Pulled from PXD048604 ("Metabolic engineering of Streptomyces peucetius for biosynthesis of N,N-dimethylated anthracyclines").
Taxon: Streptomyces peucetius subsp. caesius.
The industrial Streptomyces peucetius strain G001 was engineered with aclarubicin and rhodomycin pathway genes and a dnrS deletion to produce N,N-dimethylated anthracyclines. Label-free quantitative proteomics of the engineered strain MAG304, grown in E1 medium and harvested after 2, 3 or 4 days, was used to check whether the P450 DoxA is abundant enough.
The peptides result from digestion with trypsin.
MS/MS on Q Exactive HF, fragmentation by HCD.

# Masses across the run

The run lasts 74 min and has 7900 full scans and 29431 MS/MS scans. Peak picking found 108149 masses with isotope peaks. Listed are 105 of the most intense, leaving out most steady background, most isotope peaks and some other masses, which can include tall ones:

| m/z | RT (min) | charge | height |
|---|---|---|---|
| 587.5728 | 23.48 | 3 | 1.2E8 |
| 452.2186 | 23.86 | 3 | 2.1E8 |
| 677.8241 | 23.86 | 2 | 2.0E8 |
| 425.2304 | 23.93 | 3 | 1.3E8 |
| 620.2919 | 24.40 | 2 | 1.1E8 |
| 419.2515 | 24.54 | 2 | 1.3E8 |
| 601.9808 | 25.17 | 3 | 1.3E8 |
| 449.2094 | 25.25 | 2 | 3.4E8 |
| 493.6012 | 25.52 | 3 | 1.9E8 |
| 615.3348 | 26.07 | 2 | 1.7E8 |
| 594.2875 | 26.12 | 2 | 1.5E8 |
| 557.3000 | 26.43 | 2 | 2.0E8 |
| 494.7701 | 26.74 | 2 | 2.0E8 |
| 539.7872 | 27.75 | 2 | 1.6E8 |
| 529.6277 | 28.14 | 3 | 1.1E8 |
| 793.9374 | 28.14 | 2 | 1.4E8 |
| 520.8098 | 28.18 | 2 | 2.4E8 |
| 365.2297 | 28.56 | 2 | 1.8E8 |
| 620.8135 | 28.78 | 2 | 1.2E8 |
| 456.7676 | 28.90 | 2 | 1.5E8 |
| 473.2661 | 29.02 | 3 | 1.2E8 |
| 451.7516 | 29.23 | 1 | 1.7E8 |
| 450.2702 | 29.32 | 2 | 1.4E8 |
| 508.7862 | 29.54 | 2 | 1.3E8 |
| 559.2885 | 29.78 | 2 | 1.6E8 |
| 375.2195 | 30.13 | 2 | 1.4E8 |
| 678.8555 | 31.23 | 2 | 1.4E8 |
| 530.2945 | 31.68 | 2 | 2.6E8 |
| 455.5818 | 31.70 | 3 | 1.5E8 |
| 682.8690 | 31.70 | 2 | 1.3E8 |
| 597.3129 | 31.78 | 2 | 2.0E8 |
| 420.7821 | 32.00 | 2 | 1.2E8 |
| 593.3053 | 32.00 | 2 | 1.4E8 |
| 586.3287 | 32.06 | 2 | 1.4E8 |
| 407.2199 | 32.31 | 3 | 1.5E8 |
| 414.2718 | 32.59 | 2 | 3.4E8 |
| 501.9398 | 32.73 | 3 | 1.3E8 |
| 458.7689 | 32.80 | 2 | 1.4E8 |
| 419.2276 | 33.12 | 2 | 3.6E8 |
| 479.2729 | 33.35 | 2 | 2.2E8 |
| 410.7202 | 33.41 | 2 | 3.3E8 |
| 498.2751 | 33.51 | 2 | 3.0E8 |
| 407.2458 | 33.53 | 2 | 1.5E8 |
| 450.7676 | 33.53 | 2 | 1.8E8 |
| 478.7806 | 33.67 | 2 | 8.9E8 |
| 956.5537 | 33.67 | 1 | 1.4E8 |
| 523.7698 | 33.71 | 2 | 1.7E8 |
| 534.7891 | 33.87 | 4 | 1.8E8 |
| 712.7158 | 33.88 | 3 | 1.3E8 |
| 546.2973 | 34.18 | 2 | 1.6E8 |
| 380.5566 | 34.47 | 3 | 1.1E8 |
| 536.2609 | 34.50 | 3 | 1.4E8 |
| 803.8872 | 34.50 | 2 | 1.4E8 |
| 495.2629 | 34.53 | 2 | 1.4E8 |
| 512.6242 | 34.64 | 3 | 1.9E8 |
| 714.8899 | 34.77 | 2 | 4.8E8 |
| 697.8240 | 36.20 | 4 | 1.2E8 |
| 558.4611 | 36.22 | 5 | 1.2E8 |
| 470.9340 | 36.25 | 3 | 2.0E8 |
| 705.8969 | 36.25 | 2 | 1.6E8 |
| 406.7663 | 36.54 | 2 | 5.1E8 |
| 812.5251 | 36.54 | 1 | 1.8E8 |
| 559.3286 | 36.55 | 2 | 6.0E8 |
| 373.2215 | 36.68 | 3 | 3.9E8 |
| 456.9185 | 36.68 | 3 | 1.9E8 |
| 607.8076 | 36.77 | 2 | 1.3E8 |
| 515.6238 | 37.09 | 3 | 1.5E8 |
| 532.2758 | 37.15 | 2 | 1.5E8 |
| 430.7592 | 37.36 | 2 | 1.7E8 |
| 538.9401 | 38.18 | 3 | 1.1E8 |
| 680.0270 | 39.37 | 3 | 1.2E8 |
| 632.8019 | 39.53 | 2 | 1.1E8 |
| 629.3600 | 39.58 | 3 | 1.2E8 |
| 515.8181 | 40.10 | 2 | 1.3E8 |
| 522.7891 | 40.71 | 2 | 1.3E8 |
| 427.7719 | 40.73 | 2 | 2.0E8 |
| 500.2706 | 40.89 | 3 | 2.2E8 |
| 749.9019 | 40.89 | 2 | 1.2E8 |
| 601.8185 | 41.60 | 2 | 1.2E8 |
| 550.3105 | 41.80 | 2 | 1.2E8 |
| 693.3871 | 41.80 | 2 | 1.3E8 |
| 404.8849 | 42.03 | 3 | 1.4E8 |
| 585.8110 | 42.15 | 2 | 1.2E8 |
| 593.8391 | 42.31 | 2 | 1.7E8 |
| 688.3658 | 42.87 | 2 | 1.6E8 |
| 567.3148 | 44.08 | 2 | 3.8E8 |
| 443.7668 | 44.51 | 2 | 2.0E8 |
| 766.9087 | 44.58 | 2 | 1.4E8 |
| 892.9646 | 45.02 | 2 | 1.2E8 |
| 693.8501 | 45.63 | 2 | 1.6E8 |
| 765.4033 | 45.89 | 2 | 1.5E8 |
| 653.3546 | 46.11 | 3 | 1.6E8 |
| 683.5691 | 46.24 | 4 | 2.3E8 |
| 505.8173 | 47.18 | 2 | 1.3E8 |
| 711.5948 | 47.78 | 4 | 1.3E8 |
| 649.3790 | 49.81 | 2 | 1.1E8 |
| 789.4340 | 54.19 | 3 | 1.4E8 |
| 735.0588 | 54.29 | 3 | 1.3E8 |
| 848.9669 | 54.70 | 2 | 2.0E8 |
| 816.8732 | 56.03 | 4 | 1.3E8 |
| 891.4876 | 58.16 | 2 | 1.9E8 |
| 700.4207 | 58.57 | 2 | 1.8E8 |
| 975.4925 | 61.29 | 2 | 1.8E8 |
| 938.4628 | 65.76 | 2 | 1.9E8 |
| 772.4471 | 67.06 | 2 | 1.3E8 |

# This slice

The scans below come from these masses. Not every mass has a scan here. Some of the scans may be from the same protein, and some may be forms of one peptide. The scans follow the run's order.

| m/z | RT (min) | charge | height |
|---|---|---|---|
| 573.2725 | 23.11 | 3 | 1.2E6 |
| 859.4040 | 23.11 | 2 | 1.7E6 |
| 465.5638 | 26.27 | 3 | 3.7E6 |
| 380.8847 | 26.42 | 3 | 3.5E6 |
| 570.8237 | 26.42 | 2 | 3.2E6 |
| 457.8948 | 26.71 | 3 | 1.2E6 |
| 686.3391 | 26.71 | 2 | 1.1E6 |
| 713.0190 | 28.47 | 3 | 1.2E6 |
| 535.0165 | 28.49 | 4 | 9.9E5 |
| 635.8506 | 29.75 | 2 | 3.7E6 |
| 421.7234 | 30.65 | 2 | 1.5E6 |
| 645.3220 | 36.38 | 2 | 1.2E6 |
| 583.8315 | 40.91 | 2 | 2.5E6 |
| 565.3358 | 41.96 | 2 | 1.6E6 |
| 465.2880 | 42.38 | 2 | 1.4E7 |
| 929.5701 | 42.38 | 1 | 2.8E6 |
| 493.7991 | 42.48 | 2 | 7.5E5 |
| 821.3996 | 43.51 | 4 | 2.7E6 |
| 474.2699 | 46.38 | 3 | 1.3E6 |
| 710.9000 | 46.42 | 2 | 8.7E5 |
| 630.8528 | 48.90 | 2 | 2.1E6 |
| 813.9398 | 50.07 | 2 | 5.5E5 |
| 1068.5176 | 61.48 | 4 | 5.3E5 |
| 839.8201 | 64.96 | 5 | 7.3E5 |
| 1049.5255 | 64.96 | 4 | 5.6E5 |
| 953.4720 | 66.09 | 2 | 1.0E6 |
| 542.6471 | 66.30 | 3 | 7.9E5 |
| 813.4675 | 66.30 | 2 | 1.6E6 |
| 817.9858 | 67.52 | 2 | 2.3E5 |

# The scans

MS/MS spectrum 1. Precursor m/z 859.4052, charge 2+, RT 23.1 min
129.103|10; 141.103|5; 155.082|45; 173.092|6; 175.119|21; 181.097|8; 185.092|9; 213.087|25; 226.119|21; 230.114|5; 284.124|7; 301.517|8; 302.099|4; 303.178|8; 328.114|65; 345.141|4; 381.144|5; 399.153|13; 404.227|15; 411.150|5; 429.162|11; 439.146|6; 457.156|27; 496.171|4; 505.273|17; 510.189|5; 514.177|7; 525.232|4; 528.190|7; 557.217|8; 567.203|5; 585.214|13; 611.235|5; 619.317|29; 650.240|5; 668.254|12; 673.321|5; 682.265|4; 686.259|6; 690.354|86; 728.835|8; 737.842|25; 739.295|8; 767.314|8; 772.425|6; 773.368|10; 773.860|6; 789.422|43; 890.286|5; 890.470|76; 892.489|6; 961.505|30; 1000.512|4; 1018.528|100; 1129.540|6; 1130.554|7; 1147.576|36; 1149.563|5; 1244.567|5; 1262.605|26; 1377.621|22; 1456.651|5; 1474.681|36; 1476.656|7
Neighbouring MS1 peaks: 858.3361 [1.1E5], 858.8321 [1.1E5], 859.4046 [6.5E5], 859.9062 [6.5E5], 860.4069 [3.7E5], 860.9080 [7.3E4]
Ion assignments:
| m/z | ion |
|---|---|
| 1018.53 | y10 |
| 690.35 | y6 |
| 890.47 | y8 |
| 328.11 | PDD internal |
| 155.08 | b2-H2O |
| 789.42 | y7 |
| 1474.68 | y14 |
| 1147.58 | y11 |
| 961.51 | y9 |
| 619.32 | y5 |
| 457.16 | PDDE internal |
| 1262.61 | y12 |
| 737.84 | y14^2+ |
| 213.09 | PD internal |
| 1377.62 | y13 |
| 175.12 | y1 |
| 226.12 | b3-H2O |
| 505.27 | y4 |
| 404.23 | y3 |
| 585.21 | PDDEGA internal |
| 399.15 | APDD internal |
| 773.37 | y15^2+ |
| 185.09 | PD-CO internal |
| 728.84 | y14-H2O^2+ |
| 739.30 | b8-H2O |
| 303.18 | y2 |
| 1130.55 | y11-NH3 |
| 284.12 | APD internal |
| 514.18 | PDDEG internal |
| 173.09 | b2 |
| 673.32 | y6-NH3 |
| 230.11 | TQ internal |
| 682.27 | b7-H2O |
| 302.10 | DEG internal |
| 1000.51 | y10-H2O |
Best candidate: ATAPDDEGATVANTTQR [99%]

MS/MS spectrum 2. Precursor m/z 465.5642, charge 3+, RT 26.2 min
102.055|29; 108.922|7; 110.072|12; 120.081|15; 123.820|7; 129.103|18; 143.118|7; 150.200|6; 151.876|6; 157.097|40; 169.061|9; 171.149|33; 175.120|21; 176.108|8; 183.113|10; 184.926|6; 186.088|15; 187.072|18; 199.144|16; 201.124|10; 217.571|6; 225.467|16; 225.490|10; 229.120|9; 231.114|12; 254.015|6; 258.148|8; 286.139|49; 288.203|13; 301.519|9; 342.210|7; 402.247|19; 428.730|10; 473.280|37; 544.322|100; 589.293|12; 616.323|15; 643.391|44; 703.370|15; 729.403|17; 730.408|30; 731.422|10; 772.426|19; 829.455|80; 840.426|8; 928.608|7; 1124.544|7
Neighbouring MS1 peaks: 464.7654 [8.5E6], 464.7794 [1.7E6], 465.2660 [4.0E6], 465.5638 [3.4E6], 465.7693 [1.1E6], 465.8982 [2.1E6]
Ion assignments: no ion series assigned
Best candidate: unidentified
A peptide near this m/z would explain some peaks: VGEVAANIR, 2+, precursor 464.77. Ions: b2 157.10, y1 175.12, b3 286.14, y2 288.20, y3 402.25, y4 473.28, y5 544.32, y6 643.39, y7 772.43, y8 829.46

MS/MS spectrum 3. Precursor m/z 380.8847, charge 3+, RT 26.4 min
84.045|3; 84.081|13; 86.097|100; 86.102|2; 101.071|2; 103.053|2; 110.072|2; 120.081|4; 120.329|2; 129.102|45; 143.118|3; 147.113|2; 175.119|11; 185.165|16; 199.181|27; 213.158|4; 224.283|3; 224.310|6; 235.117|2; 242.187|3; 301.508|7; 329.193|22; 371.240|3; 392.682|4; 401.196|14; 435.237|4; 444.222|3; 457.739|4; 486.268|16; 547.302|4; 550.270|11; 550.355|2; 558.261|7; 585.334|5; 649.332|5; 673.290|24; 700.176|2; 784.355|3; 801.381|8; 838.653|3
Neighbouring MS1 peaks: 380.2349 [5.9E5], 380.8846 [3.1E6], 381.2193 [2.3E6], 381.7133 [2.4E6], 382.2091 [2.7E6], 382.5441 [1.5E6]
Ion assignments:
| m/z | ion |
|---|---|
| 86.10 | imm(L/I) |
| 199.18 | a2 |
| 673.29 | y6 |
| 329.19 | y3 |
| 401.20 | y7^2+ |
| 84.08 | imm(K-NH3) |
| 175.12 | y1 |
| 801.38 | y7 |
| 558.26 | y5 |
| 457.74 | y8^2+ |
| 392.68 | y7-NH3^2+ |
| 435.24 | b8^2+ |
| 242.19 | LK internal |
| 784.36 | y7-NH3 |
| 444.22 | y4 |
Best candidate: LLLKDNDGPR [99%]

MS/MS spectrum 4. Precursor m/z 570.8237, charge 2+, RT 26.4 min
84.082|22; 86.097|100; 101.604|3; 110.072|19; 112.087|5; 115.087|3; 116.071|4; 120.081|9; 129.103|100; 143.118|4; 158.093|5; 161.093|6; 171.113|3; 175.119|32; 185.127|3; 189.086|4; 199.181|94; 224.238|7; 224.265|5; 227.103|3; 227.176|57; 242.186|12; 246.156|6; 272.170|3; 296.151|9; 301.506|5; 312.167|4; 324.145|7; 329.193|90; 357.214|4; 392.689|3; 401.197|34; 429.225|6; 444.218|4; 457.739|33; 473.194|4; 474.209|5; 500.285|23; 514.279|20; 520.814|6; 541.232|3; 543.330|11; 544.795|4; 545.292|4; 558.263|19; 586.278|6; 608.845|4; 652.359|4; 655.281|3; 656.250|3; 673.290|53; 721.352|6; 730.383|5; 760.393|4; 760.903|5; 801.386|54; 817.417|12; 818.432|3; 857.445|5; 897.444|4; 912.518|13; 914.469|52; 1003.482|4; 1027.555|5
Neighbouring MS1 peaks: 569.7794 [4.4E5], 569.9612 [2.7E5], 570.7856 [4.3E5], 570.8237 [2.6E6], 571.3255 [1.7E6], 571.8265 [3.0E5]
The same neutral mass as scan 3, in a different charge state and at about the same time. Recurring here: scan 3's y1, y3, y4, y5, y6, y7, y7^2+ and y8^2+.
Ion assignments:
| m/z | ion |
|---|---|
| 86.10 | imm(L/I) |
| 199.18 | a2 |
| 329.19 | y3 |
| 227.18 | b2 |
| 801.39 | y7 |
| 673.29 | y6 |
| 914.47 | y8 |
| 401.20 | y7^2+ |
| 457.74 | y8^2+ |
| 175.12 | y1 |
| 84.08 | imm(K-NH3) |
| 514.28 | y9^2+ |
| 558.26 | y5 |
| 242.19 | LK internal |
| 1027.56 | y9 |
| 158.09 | y1-NH3 |
| 112.09 | imm(R-NH3) |
| 357.21 | LKD internal |
| 312.17 | y3-NH3 |
| 444.22 | y4 |
| 897.44 | y8-NH3 |
| 541.23 | y5-NH3 |
| 272.17 | y2 |
| 655.28 | y6-H2O |
Best candidate: LLLKDNDGPR [99%]

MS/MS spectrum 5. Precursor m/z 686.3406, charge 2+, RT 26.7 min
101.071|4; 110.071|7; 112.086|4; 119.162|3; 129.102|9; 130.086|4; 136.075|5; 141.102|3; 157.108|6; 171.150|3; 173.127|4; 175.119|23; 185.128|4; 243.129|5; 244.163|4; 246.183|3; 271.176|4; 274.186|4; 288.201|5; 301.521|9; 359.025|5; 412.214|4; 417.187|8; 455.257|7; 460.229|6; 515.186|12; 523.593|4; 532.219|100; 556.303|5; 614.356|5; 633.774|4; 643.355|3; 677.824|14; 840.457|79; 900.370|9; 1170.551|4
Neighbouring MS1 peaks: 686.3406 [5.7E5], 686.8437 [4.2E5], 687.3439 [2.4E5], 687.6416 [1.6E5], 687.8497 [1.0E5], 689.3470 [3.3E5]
Ion assignments:
| m/z | ion |
|---|---|
| 532.22 | b4 |
| 840.46 | y8 |
| 175.12 | y1 |
| 677.82 | precursor-NH3^2+ |
| 515.19 | b4-NH3 |
| 900.37 | b8 |
| 417.19 | b3 |
| 455.26 | y4-NH3 |
| 157.11 | y1-H2O |
| 288.20 | y2 |
| 614.36 | y6 |
| 271.18 | y2-NH3 |
| 112.09 | imm(R-NH3) |
| 412.21 | y8-NH3^2+ |
Best candidate: RMEDPEAAPSIR [99%]

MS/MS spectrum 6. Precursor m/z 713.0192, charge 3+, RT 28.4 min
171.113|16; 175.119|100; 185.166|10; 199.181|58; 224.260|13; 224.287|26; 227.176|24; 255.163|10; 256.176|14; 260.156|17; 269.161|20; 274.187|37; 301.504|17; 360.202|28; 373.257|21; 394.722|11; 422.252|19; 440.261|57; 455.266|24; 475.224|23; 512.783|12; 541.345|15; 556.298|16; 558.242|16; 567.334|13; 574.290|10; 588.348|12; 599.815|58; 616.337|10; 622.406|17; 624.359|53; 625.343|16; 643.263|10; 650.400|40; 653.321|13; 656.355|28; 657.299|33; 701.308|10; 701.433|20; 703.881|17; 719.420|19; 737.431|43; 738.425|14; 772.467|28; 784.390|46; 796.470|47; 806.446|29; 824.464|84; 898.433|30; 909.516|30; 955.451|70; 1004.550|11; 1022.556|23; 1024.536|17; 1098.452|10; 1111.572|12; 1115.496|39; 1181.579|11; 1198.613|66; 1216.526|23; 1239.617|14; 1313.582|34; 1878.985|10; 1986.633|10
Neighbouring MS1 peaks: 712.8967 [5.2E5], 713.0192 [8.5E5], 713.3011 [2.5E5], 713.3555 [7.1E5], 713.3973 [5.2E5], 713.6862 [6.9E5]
Ion assignments:
| m/z | ion |
|---|---|
| 175.12 | y1 |
| 824.46 | b8 |
| 955.45 | y9 |
| 440.26 | b4 |
| 624.36 | y6 |
| 796.47 | a8 |
| 784.39 | y7 |
| 737.43 | b7 |
| 650.40 | b6 |
| 1115.50 | y10 |
| 274.19 | y2 |
| 1313.58 | y12 |
| 657.30 | y12^2+ |
| 898.43 | y8 |
| 806.45 | b8-H2O |
| 1216.53 | y11 |
| 1022.56 | b10 |
| 373.26 | y3 |
| 269.16 | b5^2+ |
| 719.42 | b7-H2O |
| 422.25 | b4-H2O |
| 622.41 | a6 |
| 260.16 | b5-H2O^2+ |
| 558.24 | y10^2+ |
| 256.18 | b2 |
| 1239.62 | b12 |
| 567.33 | y5 |
| 1004.55 | b10-H2O |
| 1098.45 | y10-NH3 |
Best candidate: RVPSPLSSPTC[Carbamidomethyl]GNC[Carbamidomethyl]GGHVVR [99%]

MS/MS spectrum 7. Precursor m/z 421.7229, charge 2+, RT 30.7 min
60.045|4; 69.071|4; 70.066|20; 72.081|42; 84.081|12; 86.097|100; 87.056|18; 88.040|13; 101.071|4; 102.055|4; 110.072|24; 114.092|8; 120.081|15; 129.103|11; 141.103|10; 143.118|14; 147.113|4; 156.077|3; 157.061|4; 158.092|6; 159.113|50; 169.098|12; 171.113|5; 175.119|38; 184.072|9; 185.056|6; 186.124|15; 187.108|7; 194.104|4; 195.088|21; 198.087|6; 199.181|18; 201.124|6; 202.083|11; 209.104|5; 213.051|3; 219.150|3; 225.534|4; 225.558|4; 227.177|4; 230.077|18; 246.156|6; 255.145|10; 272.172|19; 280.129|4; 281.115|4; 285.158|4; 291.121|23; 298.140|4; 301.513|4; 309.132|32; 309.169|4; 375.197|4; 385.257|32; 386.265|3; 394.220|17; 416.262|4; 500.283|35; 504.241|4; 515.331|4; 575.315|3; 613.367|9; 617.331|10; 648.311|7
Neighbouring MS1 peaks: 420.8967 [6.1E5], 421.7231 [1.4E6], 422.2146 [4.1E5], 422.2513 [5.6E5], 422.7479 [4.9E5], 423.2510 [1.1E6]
Ion assignments:
| m/z | ion |
|---|---|
| 86.10 | imm(L/I) |
| 175.12 | y1 |
| 500.28 | y4 |
| 385.26 | y3 |
| 70.07 | imm(P) |
| 272.17 | y2 |
| 230.08 | b2 |
| 87.06 | a1 |
| 88.04 | imm(D) |
| 202.08 | a2 |
| 255.15 | y2-NH3 |
| 613.37 | y5 |
| 158.09 | y1-NH3 |
| 213.05 | b2-NH3 |
Best candidate: NDIDLPR [99%]

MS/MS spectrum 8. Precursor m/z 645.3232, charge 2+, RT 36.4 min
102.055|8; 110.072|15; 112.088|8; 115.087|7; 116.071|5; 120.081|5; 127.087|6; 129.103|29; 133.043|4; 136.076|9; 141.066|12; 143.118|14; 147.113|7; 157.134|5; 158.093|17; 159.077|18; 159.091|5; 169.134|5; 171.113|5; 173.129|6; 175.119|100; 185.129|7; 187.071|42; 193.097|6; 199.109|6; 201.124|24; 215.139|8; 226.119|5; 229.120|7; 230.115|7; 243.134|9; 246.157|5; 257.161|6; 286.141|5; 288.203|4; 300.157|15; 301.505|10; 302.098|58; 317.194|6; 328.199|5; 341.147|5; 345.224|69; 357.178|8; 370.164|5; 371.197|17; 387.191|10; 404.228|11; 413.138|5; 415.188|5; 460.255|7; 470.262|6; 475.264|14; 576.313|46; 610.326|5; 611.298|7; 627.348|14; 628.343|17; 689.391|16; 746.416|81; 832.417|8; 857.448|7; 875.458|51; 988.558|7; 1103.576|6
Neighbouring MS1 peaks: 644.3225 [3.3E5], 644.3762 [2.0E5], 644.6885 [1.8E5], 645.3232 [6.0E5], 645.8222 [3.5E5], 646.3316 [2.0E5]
Ion assignments:
| m/z | ion |
|---|---|
| 175.12 | y1 |
| 746.42 | y8 |
| 302.10 | b3 |
| 875.46 | y9 |
| 576.31 | y6 |
| 187.07 | b2 |
| 201.12 | DL-CO internal |
| 159.08 | a2 |
| 158.09 | y1-NH3 |
| 689.39 | y7 |
| 300.16 | LEG internal |
| 143.12 | GL-CO internal |
| 475.26 | y5 |
| 404.23 | y4 |
| 387.19 | a4 |
| 243.13 | LE internal |
| 112.09 | imm(R-NH3) |
| 102.06 | imm(E) |
| 215.14 | LT internal |
| 229.12 | DL internal |
| 857.45 | y9-H2O |
| 230.12 | ASA internal |
| 988.56 | y10 |
| 1103.58 | y11 |
| 317.19 | y3 |
| 415.19 | b4 |
| 171.11 | GL internal |
| 246.16 | y2 |
Best candidate: GEDLEGLTASAAR [99%]

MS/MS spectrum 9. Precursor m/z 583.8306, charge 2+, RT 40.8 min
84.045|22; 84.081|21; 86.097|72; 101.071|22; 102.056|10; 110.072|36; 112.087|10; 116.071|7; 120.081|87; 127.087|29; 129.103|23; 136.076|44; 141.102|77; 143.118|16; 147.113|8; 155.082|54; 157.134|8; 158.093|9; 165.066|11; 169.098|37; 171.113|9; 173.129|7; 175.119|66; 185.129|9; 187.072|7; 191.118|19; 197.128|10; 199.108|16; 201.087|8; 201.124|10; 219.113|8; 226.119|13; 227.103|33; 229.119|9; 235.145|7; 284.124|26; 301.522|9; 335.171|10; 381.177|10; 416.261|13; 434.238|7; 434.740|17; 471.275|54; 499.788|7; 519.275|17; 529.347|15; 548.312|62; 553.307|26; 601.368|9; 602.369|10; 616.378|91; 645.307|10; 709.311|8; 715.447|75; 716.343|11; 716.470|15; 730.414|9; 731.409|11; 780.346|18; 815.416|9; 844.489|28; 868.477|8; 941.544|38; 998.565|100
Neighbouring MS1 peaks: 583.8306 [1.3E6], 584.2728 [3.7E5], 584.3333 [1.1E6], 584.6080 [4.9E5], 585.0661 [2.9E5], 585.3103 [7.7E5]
Ion assignments:
| m/z | ion |
|---|---|
| 998.57 | y9 |
| 616.38 | y5 |
| 141.10 | a2 |
| 715.45 | y6 |
| 86.10 | imm(L/I) |
| 175.12 | y1 |
| 548.31 | y10^2+ |
| 155.08 | PG internal |
| 471.28 | y8^2+ |
| 941.54 | y8 |
| 169.10 | b2 |
| 227.10 | PE internal |
| 127.09 | PG-CO internal |
| 844.49 | y7 |
| 284.12 | GPE internal |
| 84.05 | imm(E-H2O) |
| 101.07 | imm(Q) |
| 199.11 | PE-CO internal |
| 529.35 | y4 |
| 226.12 | b3 |
| 416.26 | y3 |
| 102.06 | imm(E) |
| 381.18 | PGPE internal |
| 201.12 | SL internal |
| 112.09 | imm(R-NH3) |
| 158.09 | y1-NH3 |
| 229.12 | EV internal |
| 173.13 | SL-CO internal |
| 499.79 | y9^2+ |
Best candidate: APGPEVSLLQR [99%]

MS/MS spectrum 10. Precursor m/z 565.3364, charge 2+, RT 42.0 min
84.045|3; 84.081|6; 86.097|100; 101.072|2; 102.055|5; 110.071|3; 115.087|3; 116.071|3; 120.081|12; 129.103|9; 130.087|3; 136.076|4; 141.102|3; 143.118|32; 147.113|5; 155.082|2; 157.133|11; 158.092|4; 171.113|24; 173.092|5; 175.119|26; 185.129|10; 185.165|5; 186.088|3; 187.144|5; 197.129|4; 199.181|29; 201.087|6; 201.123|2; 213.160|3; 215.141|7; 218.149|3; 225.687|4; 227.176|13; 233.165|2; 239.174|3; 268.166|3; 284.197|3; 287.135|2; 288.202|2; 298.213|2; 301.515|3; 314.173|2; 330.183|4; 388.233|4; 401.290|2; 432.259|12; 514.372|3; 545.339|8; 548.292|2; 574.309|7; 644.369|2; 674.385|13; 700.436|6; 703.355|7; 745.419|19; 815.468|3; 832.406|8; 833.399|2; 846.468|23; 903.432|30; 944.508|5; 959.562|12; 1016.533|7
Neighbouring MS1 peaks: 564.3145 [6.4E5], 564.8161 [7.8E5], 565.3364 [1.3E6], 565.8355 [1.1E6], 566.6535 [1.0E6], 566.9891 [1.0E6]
Ion assignments:
| m/z | ion |
|---|---|
| 86.10 | imm(L/I) |
| 143.12 | a2 |
| 175.12 | y1 |
| 171.11 | b2 |
| 846.47 | y8 |
| 745.42 | y7 |
| 674.39 | y6 |
| 432.26 | y4 |
| 959.56 | y9 |
| 545.34 | y5 |
| 215.14 | LT internal |
| 201.09 | AE internal |
| 173.09 | TA internal |
| 187.14 | LT-CO internal |
| 102.06 | imm(E) |
| 185.17 | VL-CO internal |
| 197.13 | LT-H2O internal |
| 158.09 | y1-NH3 |
| 84.05 | imm(E-H2O) |
| 284.20 | b3 |
| 213.16 | VL internal |
| 201.12 | VT internal |
| 155.08 | TA-H2O internal |
| 314.17 | AEL internal |
Best candidate: AVLTAELGVTR [99%]

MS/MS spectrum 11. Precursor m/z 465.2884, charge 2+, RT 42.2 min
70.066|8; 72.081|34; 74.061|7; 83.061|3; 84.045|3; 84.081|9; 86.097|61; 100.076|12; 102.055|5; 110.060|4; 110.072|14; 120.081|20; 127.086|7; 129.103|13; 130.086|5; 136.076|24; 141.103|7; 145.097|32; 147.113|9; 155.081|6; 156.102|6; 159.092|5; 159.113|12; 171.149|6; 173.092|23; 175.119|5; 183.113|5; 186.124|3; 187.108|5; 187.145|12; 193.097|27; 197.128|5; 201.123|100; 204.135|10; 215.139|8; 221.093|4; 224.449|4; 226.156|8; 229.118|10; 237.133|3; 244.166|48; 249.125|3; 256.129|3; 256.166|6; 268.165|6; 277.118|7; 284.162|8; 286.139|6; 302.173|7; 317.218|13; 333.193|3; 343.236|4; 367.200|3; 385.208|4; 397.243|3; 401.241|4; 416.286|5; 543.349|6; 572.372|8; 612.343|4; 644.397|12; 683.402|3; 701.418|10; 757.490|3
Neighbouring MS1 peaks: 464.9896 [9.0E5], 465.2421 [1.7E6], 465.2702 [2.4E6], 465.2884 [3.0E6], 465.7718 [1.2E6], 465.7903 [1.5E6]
Ion assignments:
| m/z | ion |
|---|---|
| 86.10 | imm(L/I) |
| 244.17 | y2 |
| 72.08 | imm(V) |
| 145.10 | a2 |
| 173.09 | b2 |
| 129.10 | y1-H2O |
| 644.40 | y6 |
| 84.08 | imm(K-NH3) |
| 147.11 | y1 |
| 70.07 | imm(P) |
| 226.16 | y2-H2O |
| 284.16 | LTS-H2O internal |
| 74.06 | imm(T) |
| 302.17 | LTS internal |
| 155.08 | b2-H2O |
| 543.35 | y5 |
| 268.17 | b3-H2O |
| 130.09 | y1-NH3 |
| 343.24 | y3 |
| 401.24 | TSLV internal |
| 757.49 | y7 |
| 397.24 | SLVP internal |
Best candidate: ATLTSLVPK [99%]

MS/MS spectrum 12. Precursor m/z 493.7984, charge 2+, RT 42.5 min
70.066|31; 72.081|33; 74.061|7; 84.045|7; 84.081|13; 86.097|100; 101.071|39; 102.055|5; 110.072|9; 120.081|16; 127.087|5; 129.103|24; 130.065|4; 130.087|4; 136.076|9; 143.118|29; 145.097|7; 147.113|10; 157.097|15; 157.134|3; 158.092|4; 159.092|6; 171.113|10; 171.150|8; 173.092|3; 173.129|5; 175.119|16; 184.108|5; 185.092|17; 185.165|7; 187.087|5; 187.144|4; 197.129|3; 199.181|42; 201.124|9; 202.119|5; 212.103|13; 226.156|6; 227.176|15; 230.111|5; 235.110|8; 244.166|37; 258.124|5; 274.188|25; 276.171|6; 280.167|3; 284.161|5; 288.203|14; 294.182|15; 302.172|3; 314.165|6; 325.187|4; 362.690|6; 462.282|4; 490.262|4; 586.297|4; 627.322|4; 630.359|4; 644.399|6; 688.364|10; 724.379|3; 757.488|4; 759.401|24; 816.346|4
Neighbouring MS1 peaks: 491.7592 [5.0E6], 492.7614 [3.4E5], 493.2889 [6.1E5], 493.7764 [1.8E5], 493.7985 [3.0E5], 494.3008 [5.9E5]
Compared with scan 11, the neutral mass is about 57.02 Da heavier. The peaks in common include that scan's y1, y2, y6 and y7. Moved by the same mass: scan 11's b2 to 230.11.
Ion assignments:
| m/z | ion |
|---|---|
| 86.10 | imm(L/I) |
| 101.07 | a1 |
| 244.17 | y2 |
| 72.08 | imm(V) |
| 70.07 | imm(P) |
| 129.10 | y1-H2O |
| 84.08 | imm(K-NH3) |
| 212.10 | b2-H2O |
| 147.11 | y1 |
| 74.06 | imm(T) |
| 226.16 | y2-H2O |
| 644.40 | y6 |
| 230.11 | b2 |
| 284.16 | LTS-H2O internal |
| 202.12 | a2 |
| 130.09 | y1-NH3 |
| 757.49 | y7 |
| 325.19 | b3-H2O |
| 302.17 | LTS internal |
Best candidate: [Carbamidomethyl]-ATLTSLVPK [60%]

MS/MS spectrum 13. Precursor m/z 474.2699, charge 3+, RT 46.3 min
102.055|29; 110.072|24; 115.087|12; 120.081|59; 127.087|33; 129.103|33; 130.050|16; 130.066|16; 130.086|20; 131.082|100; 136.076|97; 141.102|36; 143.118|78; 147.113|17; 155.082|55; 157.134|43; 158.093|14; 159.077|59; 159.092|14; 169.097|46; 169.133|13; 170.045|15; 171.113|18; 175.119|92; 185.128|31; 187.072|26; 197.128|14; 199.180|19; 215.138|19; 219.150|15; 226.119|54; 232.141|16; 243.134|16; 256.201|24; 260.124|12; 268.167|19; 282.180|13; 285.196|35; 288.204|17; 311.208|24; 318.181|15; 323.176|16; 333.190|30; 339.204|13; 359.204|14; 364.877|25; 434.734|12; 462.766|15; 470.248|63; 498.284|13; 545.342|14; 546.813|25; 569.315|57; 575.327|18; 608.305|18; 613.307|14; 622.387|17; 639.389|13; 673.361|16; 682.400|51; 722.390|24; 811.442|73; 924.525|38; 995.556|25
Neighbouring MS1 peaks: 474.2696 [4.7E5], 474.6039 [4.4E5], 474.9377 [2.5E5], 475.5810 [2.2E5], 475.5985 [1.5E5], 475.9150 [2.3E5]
Ion assignments:
| m/z | ion |
|---|---|
| 131.08 | a2 |
| 175.12 | y1 |
| 811.44 | y7 |
| 470.25 | y4 |
| 159.08 | b2 |
| 569.32 | y5 |
| 226.12 | GPA internal |
| 682.40 | y6 |
| 924.53 | y8 |
| 333.19 | y3 |
| 102.06 | imm(E) |
| 995.56 | y9 |
| 546.81 | y10^2+ |
| 110.07 | imm(H) |
| 268.17 | LGP internal |
| 575.33 | y11^2+ |
| 232.14 | y2 |
| 462.77 | y8^2+ |
| 158.09 | y1-NH3 |
| 498.28 | y9^2+ |
| 339.20 | ALGP internal |
| 282.18 | PAL internal |
Best candidate: SALGPALELVHTGR [99%]

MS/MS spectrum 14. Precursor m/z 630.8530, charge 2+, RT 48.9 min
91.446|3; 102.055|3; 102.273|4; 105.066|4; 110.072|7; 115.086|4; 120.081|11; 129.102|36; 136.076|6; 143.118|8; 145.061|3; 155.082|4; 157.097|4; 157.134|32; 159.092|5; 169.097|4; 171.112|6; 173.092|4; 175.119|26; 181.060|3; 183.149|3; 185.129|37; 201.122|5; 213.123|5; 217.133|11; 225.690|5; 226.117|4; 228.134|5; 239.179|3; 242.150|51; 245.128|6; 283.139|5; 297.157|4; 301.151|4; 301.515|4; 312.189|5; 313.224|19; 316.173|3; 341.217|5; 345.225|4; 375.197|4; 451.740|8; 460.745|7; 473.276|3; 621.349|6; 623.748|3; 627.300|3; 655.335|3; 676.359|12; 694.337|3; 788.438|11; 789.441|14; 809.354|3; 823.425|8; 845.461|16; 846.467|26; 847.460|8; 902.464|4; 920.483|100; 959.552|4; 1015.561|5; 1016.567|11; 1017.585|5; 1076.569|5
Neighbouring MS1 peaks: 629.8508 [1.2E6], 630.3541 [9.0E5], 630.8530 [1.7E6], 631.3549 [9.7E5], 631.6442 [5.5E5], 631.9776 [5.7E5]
Ion assignments:
| m/z | ion |
|---|---|
| 920.48 | y8 |
| 242.15 | b3 |
| 185.13 | b2 |
| 129.10 | GV-CO internal |
| 157.13 | a2 |
| 175.12 | y1 |
| 313.22 | a4 |
| 676.36 | y6 |
| 120.08 | imm(F) |
| 217.13 | PF-CO internal |
| 143.12 | LG-CO internal |
| 823.43 | y7 |
| 451.74 | y8-H2O^2+ |
| 460.75 | y8^2+ |
| 245.13 | PF internal |
| 171.11 | LG internal |
| 1076.57 | y10 |
| 341.22 | b4 |
| 201.12 | TV internal |
| 375.20 | y3 |
| 157.10 | GV internal |
| 902.46 | y8-H2O |
| 102.06 | imm(E) |
Best candidate: ALGVPFTTVAER [99%]

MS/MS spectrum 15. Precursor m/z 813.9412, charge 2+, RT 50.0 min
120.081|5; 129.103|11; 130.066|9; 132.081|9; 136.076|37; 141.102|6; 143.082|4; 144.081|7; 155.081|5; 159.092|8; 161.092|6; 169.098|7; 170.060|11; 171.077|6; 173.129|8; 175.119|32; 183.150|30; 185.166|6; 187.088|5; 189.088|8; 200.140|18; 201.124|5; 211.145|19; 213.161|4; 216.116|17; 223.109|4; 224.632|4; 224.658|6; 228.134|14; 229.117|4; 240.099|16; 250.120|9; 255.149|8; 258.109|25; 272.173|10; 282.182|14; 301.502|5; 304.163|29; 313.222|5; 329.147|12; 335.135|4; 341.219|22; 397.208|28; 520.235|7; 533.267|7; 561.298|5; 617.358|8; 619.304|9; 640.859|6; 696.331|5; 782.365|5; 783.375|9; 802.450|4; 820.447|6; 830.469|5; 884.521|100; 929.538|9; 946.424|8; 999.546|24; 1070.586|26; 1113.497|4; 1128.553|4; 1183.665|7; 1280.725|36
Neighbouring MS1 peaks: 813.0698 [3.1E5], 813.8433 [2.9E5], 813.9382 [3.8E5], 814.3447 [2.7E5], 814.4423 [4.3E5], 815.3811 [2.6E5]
Ion assignments:
| m/z | ion |
|---|---|
| 884.52 | y8 |
| 1280.73 | y12 |
| 175.12 | y1 |
| 397.21 | PLAD internal |
| 1070.59 | y10 |
| 258.11 | b3-H2O |
| 999.55 | y9 |
| 282.18 | APL internal |
| 329.15 | b4-H2O |
| 189.09 | b2 |
| 617.36 | y5 |
| 1183.67 | y11 |
| 640.86 | y12^2+ |
| 161.09 | a2 |
| 171.08 | b2-H2O |
Best candidate: TSSAPLADPAVTEVLR [99%]

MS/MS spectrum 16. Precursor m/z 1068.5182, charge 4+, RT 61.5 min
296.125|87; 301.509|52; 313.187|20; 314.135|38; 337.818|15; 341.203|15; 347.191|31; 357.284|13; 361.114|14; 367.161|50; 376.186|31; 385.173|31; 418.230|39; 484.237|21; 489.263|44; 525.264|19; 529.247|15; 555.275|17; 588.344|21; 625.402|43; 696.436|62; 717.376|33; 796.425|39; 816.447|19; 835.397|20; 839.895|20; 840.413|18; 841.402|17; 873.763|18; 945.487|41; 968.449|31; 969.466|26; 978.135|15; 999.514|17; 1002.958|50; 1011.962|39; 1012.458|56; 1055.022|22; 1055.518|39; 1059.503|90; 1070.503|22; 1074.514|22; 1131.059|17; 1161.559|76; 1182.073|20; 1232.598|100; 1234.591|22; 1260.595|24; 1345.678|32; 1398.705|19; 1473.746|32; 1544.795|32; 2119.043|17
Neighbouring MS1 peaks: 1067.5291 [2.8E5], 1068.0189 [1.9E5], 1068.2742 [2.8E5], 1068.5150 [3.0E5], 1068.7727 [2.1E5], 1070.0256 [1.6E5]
Ion assignments: no ion series assigned
Best candidate: unidentified

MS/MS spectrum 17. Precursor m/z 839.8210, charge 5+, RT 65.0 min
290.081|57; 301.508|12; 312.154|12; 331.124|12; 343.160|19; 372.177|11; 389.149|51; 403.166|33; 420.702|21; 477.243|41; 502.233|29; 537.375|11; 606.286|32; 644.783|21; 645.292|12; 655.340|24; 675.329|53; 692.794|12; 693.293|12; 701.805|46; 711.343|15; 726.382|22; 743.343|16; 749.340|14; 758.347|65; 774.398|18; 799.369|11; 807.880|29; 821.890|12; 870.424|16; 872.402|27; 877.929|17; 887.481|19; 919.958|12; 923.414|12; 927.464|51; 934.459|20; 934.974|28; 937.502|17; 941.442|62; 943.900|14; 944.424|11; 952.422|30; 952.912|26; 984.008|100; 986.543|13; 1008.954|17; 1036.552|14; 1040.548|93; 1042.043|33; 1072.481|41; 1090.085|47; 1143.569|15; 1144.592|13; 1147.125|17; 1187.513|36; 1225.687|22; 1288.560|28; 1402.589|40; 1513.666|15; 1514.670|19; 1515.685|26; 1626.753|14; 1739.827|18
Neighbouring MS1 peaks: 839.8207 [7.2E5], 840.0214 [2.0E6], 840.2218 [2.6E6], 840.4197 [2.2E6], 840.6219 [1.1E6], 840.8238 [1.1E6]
Ion assignments:
| m/z | ion |
|---|---|
| 984.01 | b18^2+ |
| 1040.55 | b19^2+ |
| 758.35 | y13^2+ |
| 941.44 | y8 |
| 290.08 | C[Carbamidomethyl]E internal |
| 927.46 | b17^2+ |
| 389.15 | C[Carbamidomethyl]EV internal |
| 1090.09 | b20^2+ |
| 701.81 | y12^2+ |
| 1072.48 | y9 |
| 477.24 | y4 |
| 1402.59 | y12 |
| 1187.51 | y10 |
| 403.17 | LC[Carbamidomethyl]E internal |
| 606.29 | y5 |
| 952.42 | y16^2+ |
| 807.88 | y14^2+ |
| 502.23 | VLC[Carbamidomethyl]E internal |
| 1288.56 | y11 |
| 872.40 | y15^2+ |
| 1515.69 | y13 |
| 420.70 | y7^2+ |
| 644.78 | y11^2+ |
| 1008.95 | y17^2+ |
| 743.34 | y6 |
| 943.90 | y16-NH3^2+ |
| 749.34 | y13-H2O^2+ |
| 331.12 | NTD internal |
| 693.29 | y12-NH3^2+ |
| 692.79 | y12-H2O^2+ |
| 537.38 | b5 |
| 799.37 | y14-NH3^2+ |
| 372.18 | y6^2+ |
Best candidate: VLKPVFSC[Carbamidomethyl]PDPIRGGDDILVLC[Carbamidomethyl]EVLNTDMTPHESNTR [99%]

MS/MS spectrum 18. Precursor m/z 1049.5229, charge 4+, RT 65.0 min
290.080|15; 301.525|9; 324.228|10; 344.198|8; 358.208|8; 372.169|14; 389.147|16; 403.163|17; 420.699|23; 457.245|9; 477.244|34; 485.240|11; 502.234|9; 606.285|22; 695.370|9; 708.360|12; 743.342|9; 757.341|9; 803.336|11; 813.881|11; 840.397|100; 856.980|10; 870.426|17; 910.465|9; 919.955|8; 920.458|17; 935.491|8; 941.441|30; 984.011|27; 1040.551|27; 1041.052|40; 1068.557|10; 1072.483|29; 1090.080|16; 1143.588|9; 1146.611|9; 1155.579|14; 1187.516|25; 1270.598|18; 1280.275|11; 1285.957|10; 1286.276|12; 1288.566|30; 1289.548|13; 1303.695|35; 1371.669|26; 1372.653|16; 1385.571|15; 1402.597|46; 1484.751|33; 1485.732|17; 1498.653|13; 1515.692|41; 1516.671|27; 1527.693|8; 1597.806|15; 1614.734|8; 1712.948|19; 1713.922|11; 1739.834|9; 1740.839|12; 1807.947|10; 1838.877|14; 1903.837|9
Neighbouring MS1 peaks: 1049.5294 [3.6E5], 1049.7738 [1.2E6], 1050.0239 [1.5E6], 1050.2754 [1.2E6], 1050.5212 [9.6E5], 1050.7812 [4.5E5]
Same neutral mass as scan 17, in a different charge state and at about the same time. The peaks in common include that scan's y6^2+, y7^2+, y8, y9, y10, y11, y12 and y13.
Ion assignments:
| m/z | ion |
|---|---|
| 840.40 | y7 |
| 1402.60 | y12 |
| 1515.69 | y13 |
| 1041.05 | b19^2+ 13C |
| 477.24 | y4 |
| 1288.57 | y11 |
| 941.44 | y8 |
| 1072.48 | y9 |
| 984.01 | b18^2+ |
| 1040.55 | b19^2+ |
| 1187.52 | y10 |
| 420.70 | y7^2+ |
| 606.29 | y5 |
| 403.16 | LC[Carbamidomethyl]E internal |
| 389.15 | C[Carbamidomethyl]EV internal |
| 1090.08 | b20^2+ |
| 1385.57 | y12-NH3 |
| 290.08 | C[Carbamidomethyl]E internal |
| 372.17 | y6^2+ |
| 1498.65 | y13-NH3 |
| 324.23 | b3-NH3 |
| 502.23 | VLC[Carbamidomethyl]E internal |
| 1903.84 | y16 |
| 457.25 | b8-H2O^2+ |
| 1143.59 | b10 |
| 743.34 | y6 |
| 1146.61 | b21^2+ |
| 1614.73 | y14 |
| 344.20 | PVF internal |
Best candidate: VLKPVFSC[Carbamidomethyl]PDPIRGGDDILVLC[Carbamidomethyl]EVLNTDMTPHESNTR [90%]

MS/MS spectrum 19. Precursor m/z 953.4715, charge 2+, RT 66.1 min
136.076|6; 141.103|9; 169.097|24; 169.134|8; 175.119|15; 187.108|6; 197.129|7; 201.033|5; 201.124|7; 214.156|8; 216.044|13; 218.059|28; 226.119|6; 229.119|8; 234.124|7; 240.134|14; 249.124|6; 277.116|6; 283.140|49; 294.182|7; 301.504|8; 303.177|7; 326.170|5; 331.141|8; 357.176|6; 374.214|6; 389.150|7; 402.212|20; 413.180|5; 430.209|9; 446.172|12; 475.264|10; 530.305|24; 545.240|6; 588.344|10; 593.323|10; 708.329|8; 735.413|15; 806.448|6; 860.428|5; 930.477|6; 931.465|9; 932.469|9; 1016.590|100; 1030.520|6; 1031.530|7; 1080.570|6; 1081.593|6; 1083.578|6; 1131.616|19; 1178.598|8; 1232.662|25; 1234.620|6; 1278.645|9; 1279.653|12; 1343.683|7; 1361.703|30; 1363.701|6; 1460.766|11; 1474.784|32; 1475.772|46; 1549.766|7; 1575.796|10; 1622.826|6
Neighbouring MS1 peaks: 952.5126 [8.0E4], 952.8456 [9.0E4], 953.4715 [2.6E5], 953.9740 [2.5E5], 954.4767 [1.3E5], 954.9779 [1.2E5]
Ion assignments:
| m/z | ion |
|---|---|
| 1016.59 | y10 |
| 1361.70 | y13 |
| 218.06 | b2 |
| 1232.66 | y12 |
| 1131.62 | y11 |
| 735.41 | y7 |
| 175.12 | y1 |
| 446.17 | b4 |
| 1460.77 | y14 |
| 588.34 | y6 |
| 475.26 | y5 |
| 1575.80 | y15 |
| 331.14 | b3 |
| 389.15 | C[Carbamidomethyl]LD internal |
| 303.18 | y3 |
| 1343.68 | y13-H2O |
| 545.24 | b5 |
| 806.45 | y8 |
| 374.21 | y4 |
| 326.17 | DPL internal |
Best candidate: GC[Carbamidomethyl]LDVETDPLAFLTAAGR [99%]

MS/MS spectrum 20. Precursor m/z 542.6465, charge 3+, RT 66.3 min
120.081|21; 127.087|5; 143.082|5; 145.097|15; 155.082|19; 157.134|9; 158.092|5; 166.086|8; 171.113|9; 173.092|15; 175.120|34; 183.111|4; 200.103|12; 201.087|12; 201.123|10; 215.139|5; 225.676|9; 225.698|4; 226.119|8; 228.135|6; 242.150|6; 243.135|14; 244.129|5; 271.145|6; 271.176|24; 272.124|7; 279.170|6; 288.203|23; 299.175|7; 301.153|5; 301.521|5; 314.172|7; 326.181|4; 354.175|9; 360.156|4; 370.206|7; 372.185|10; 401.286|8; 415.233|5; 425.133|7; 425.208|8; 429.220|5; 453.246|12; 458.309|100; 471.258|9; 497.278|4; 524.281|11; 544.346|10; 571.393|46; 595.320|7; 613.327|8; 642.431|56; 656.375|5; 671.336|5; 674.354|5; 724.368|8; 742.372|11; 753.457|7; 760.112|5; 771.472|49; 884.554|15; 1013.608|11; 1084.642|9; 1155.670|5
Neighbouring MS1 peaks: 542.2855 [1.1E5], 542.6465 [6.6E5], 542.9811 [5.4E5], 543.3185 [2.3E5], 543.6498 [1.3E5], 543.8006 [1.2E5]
Ion assignments:
| m/z | ion |
|---|---|
| 458.31 | y4 |
| 642.43 | y6 |
| 771.47 | y7 |
| 571.39 | y5 |
| 175.12 | y1 |
| 271.18 | y2-NH3 |
| 288.20 | y2 |
| 155.08 | b2-H2O |
| 145.10 | a2 |
| 173.09 | b2 |
| 884.55 | y8 |
| 243.14 | EL internal |
| 453.25 | b6-H2O |
| 200.10 | AGA internal |
| 201.09 | AE internal |
| 1013.61 | y9 |
| 742.37 | b9 |
| 524.28 | b7-H2O |
| 372.19 | b5 |
| 1084.64 | y10 |
| 171.11 | AV internal |
| 354.18 | b5-H2O |
| 471.26 | b6 |
| 724.37 | b9-H2O |
| 226.12 | b3-H2O |
| 613.33 | b8 |
| 401.29 | y3 |
| 314.17 | AEL internal |
| 595.32 | b8-H2O |
| 272.12 | AAE internal |
| 753.46 | y7-H2O |
| 228.14 | GAV internal |
| 242.15 | AVA internal |
| 158.09 | y1-NH3 |
| 143.08 | AA internal |
| 1155.67 | y11 |
| 215.14 | EL-CO internal |
| 244.13 | b3 |
| 301.15 | b4 |
Best candidate: ATAGAVAAELEALGLIR [99%]

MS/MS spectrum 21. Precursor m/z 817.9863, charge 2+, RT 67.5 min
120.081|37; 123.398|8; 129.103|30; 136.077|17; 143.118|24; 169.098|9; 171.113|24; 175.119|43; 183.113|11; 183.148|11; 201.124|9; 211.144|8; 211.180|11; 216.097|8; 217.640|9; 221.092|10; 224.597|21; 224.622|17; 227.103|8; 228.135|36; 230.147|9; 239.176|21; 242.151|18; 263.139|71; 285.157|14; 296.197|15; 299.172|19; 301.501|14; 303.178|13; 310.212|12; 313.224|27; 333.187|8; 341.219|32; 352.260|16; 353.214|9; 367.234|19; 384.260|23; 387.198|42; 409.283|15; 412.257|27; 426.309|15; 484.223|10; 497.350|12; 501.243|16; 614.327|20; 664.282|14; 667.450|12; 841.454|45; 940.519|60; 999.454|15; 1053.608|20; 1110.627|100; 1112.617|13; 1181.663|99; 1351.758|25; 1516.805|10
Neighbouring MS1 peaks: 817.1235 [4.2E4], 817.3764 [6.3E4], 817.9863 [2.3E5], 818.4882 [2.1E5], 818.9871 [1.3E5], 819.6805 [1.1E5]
Ion assignments:
| m/z | ion |
|---|---|
| 1110.63 | y10 |
| 1181.66 | y11 |
| 940.52 | y8 |
| 841.45 | y7 |
| 175.12 | y1 |
| 387.20 | y3 |
| 228.14 | NI internal |
| 341.22 | b4 |
| 313.22 | a4 |
| 1351.76 | y13 |
| 171.11 | b2 |
| 143.12 | a2 |
| 1053.61 | y9 |
| 614.33 | y5 |
| 299.17 | GLAG internal |
| 242.15 | GLA internal |
| 501.24 | y4 |
Best candidate: LGLGLAGLVNILNPDR [99%]

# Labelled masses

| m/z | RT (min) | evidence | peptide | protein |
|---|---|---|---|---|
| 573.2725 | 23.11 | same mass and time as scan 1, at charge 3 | ATAPDDEGATVANTTQR | - |
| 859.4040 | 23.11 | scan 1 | ATAPDDEGATVANTTQR | - |
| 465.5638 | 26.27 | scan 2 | unknown | - |
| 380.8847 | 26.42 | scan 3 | LLLKDNDGPR | - |
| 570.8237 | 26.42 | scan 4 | LLLKDNDGPR | - |
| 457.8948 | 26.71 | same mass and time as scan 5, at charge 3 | RMEDPEAAPSIR | - |
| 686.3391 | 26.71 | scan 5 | RMEDPEAAPSIR | - |
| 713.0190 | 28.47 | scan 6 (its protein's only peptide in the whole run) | RVPSPLSSPTC[Carbamidomethyl]GNC[Carbamidomethyl]GGHVVR | C2H2-type domain-containing protein (A0ABY6I6W7) (rests on one peptide) |
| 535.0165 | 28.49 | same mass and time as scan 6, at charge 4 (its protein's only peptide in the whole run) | RVPSPLSSPTC[Carbamidomethyl]GNC[Carbamidomethyl]GGHVVR | C2H2-type domain-containing protein (A0ABY6I6W7) (rests on one peptide) |
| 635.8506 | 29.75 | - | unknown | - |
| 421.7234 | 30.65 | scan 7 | NDIDLPR | - |
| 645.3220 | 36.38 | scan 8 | GEDLEGLTASAAR | - |
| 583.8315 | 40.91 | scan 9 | APGPEVSLLQR | ROK family protein (A0ABY6I177) |
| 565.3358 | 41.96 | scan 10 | AVLTAELGVTR | ROK family protein (A0ABY6I177) |
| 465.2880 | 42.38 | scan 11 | ATLTSLVPK | - |
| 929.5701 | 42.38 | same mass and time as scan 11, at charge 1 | ATLTSLVPK | - |
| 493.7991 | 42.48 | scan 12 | [Carbamidomethyl]-ATLTSLVPK (uncertain) | - |
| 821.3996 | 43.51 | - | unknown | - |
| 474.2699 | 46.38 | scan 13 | SALGPALELVHTGR | ROK family protein (A0ABY6I177) |
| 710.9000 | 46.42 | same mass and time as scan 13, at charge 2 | SALGPALELVHTGR | ROK family protein (A0ABY6I177) |
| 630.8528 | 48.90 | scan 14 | ALGVPFTTVAER | - |
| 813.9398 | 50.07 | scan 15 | TSSAPLADPAVTEVLR | - |
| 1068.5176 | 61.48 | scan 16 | unknown | - |
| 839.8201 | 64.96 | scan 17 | VLKPVFSC[Carbamidomethyl]PDPIRGGDDILVLC[Carbamidomethyl]EVLNTDMTPHESNTR | - |
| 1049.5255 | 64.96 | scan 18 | VLKPVFSC[Carbamidomethyl]PDPIRGGDDILVLC[Carbamidomethyl]EVLNTDMTPHESNTR | - |
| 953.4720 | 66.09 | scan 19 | GC[Carbamidomethyl]LDVETDPLAFLTAAGR | ROK family protein (A0ABY6I177) |
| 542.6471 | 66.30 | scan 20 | ATAGAVAAELEALGLIR | ROK family protein (A0ABY6I177) |
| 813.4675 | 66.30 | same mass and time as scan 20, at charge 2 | ATAGAVAAELEALGLIR | ROK family protein (A0ABY6I177) |
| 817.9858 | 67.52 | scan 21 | LGLGLAGLVNILNPDR | ROK family protein (A0ABY6I177) |

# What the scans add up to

- Scans 9, 10, 13, 19, 20 and 21: 6 peptides of ROK family protein (OGH68_04140, A0ABY6I177). These scans cover residues 17-30, 35-62, 270-298 and 323-338 of its 404 residues.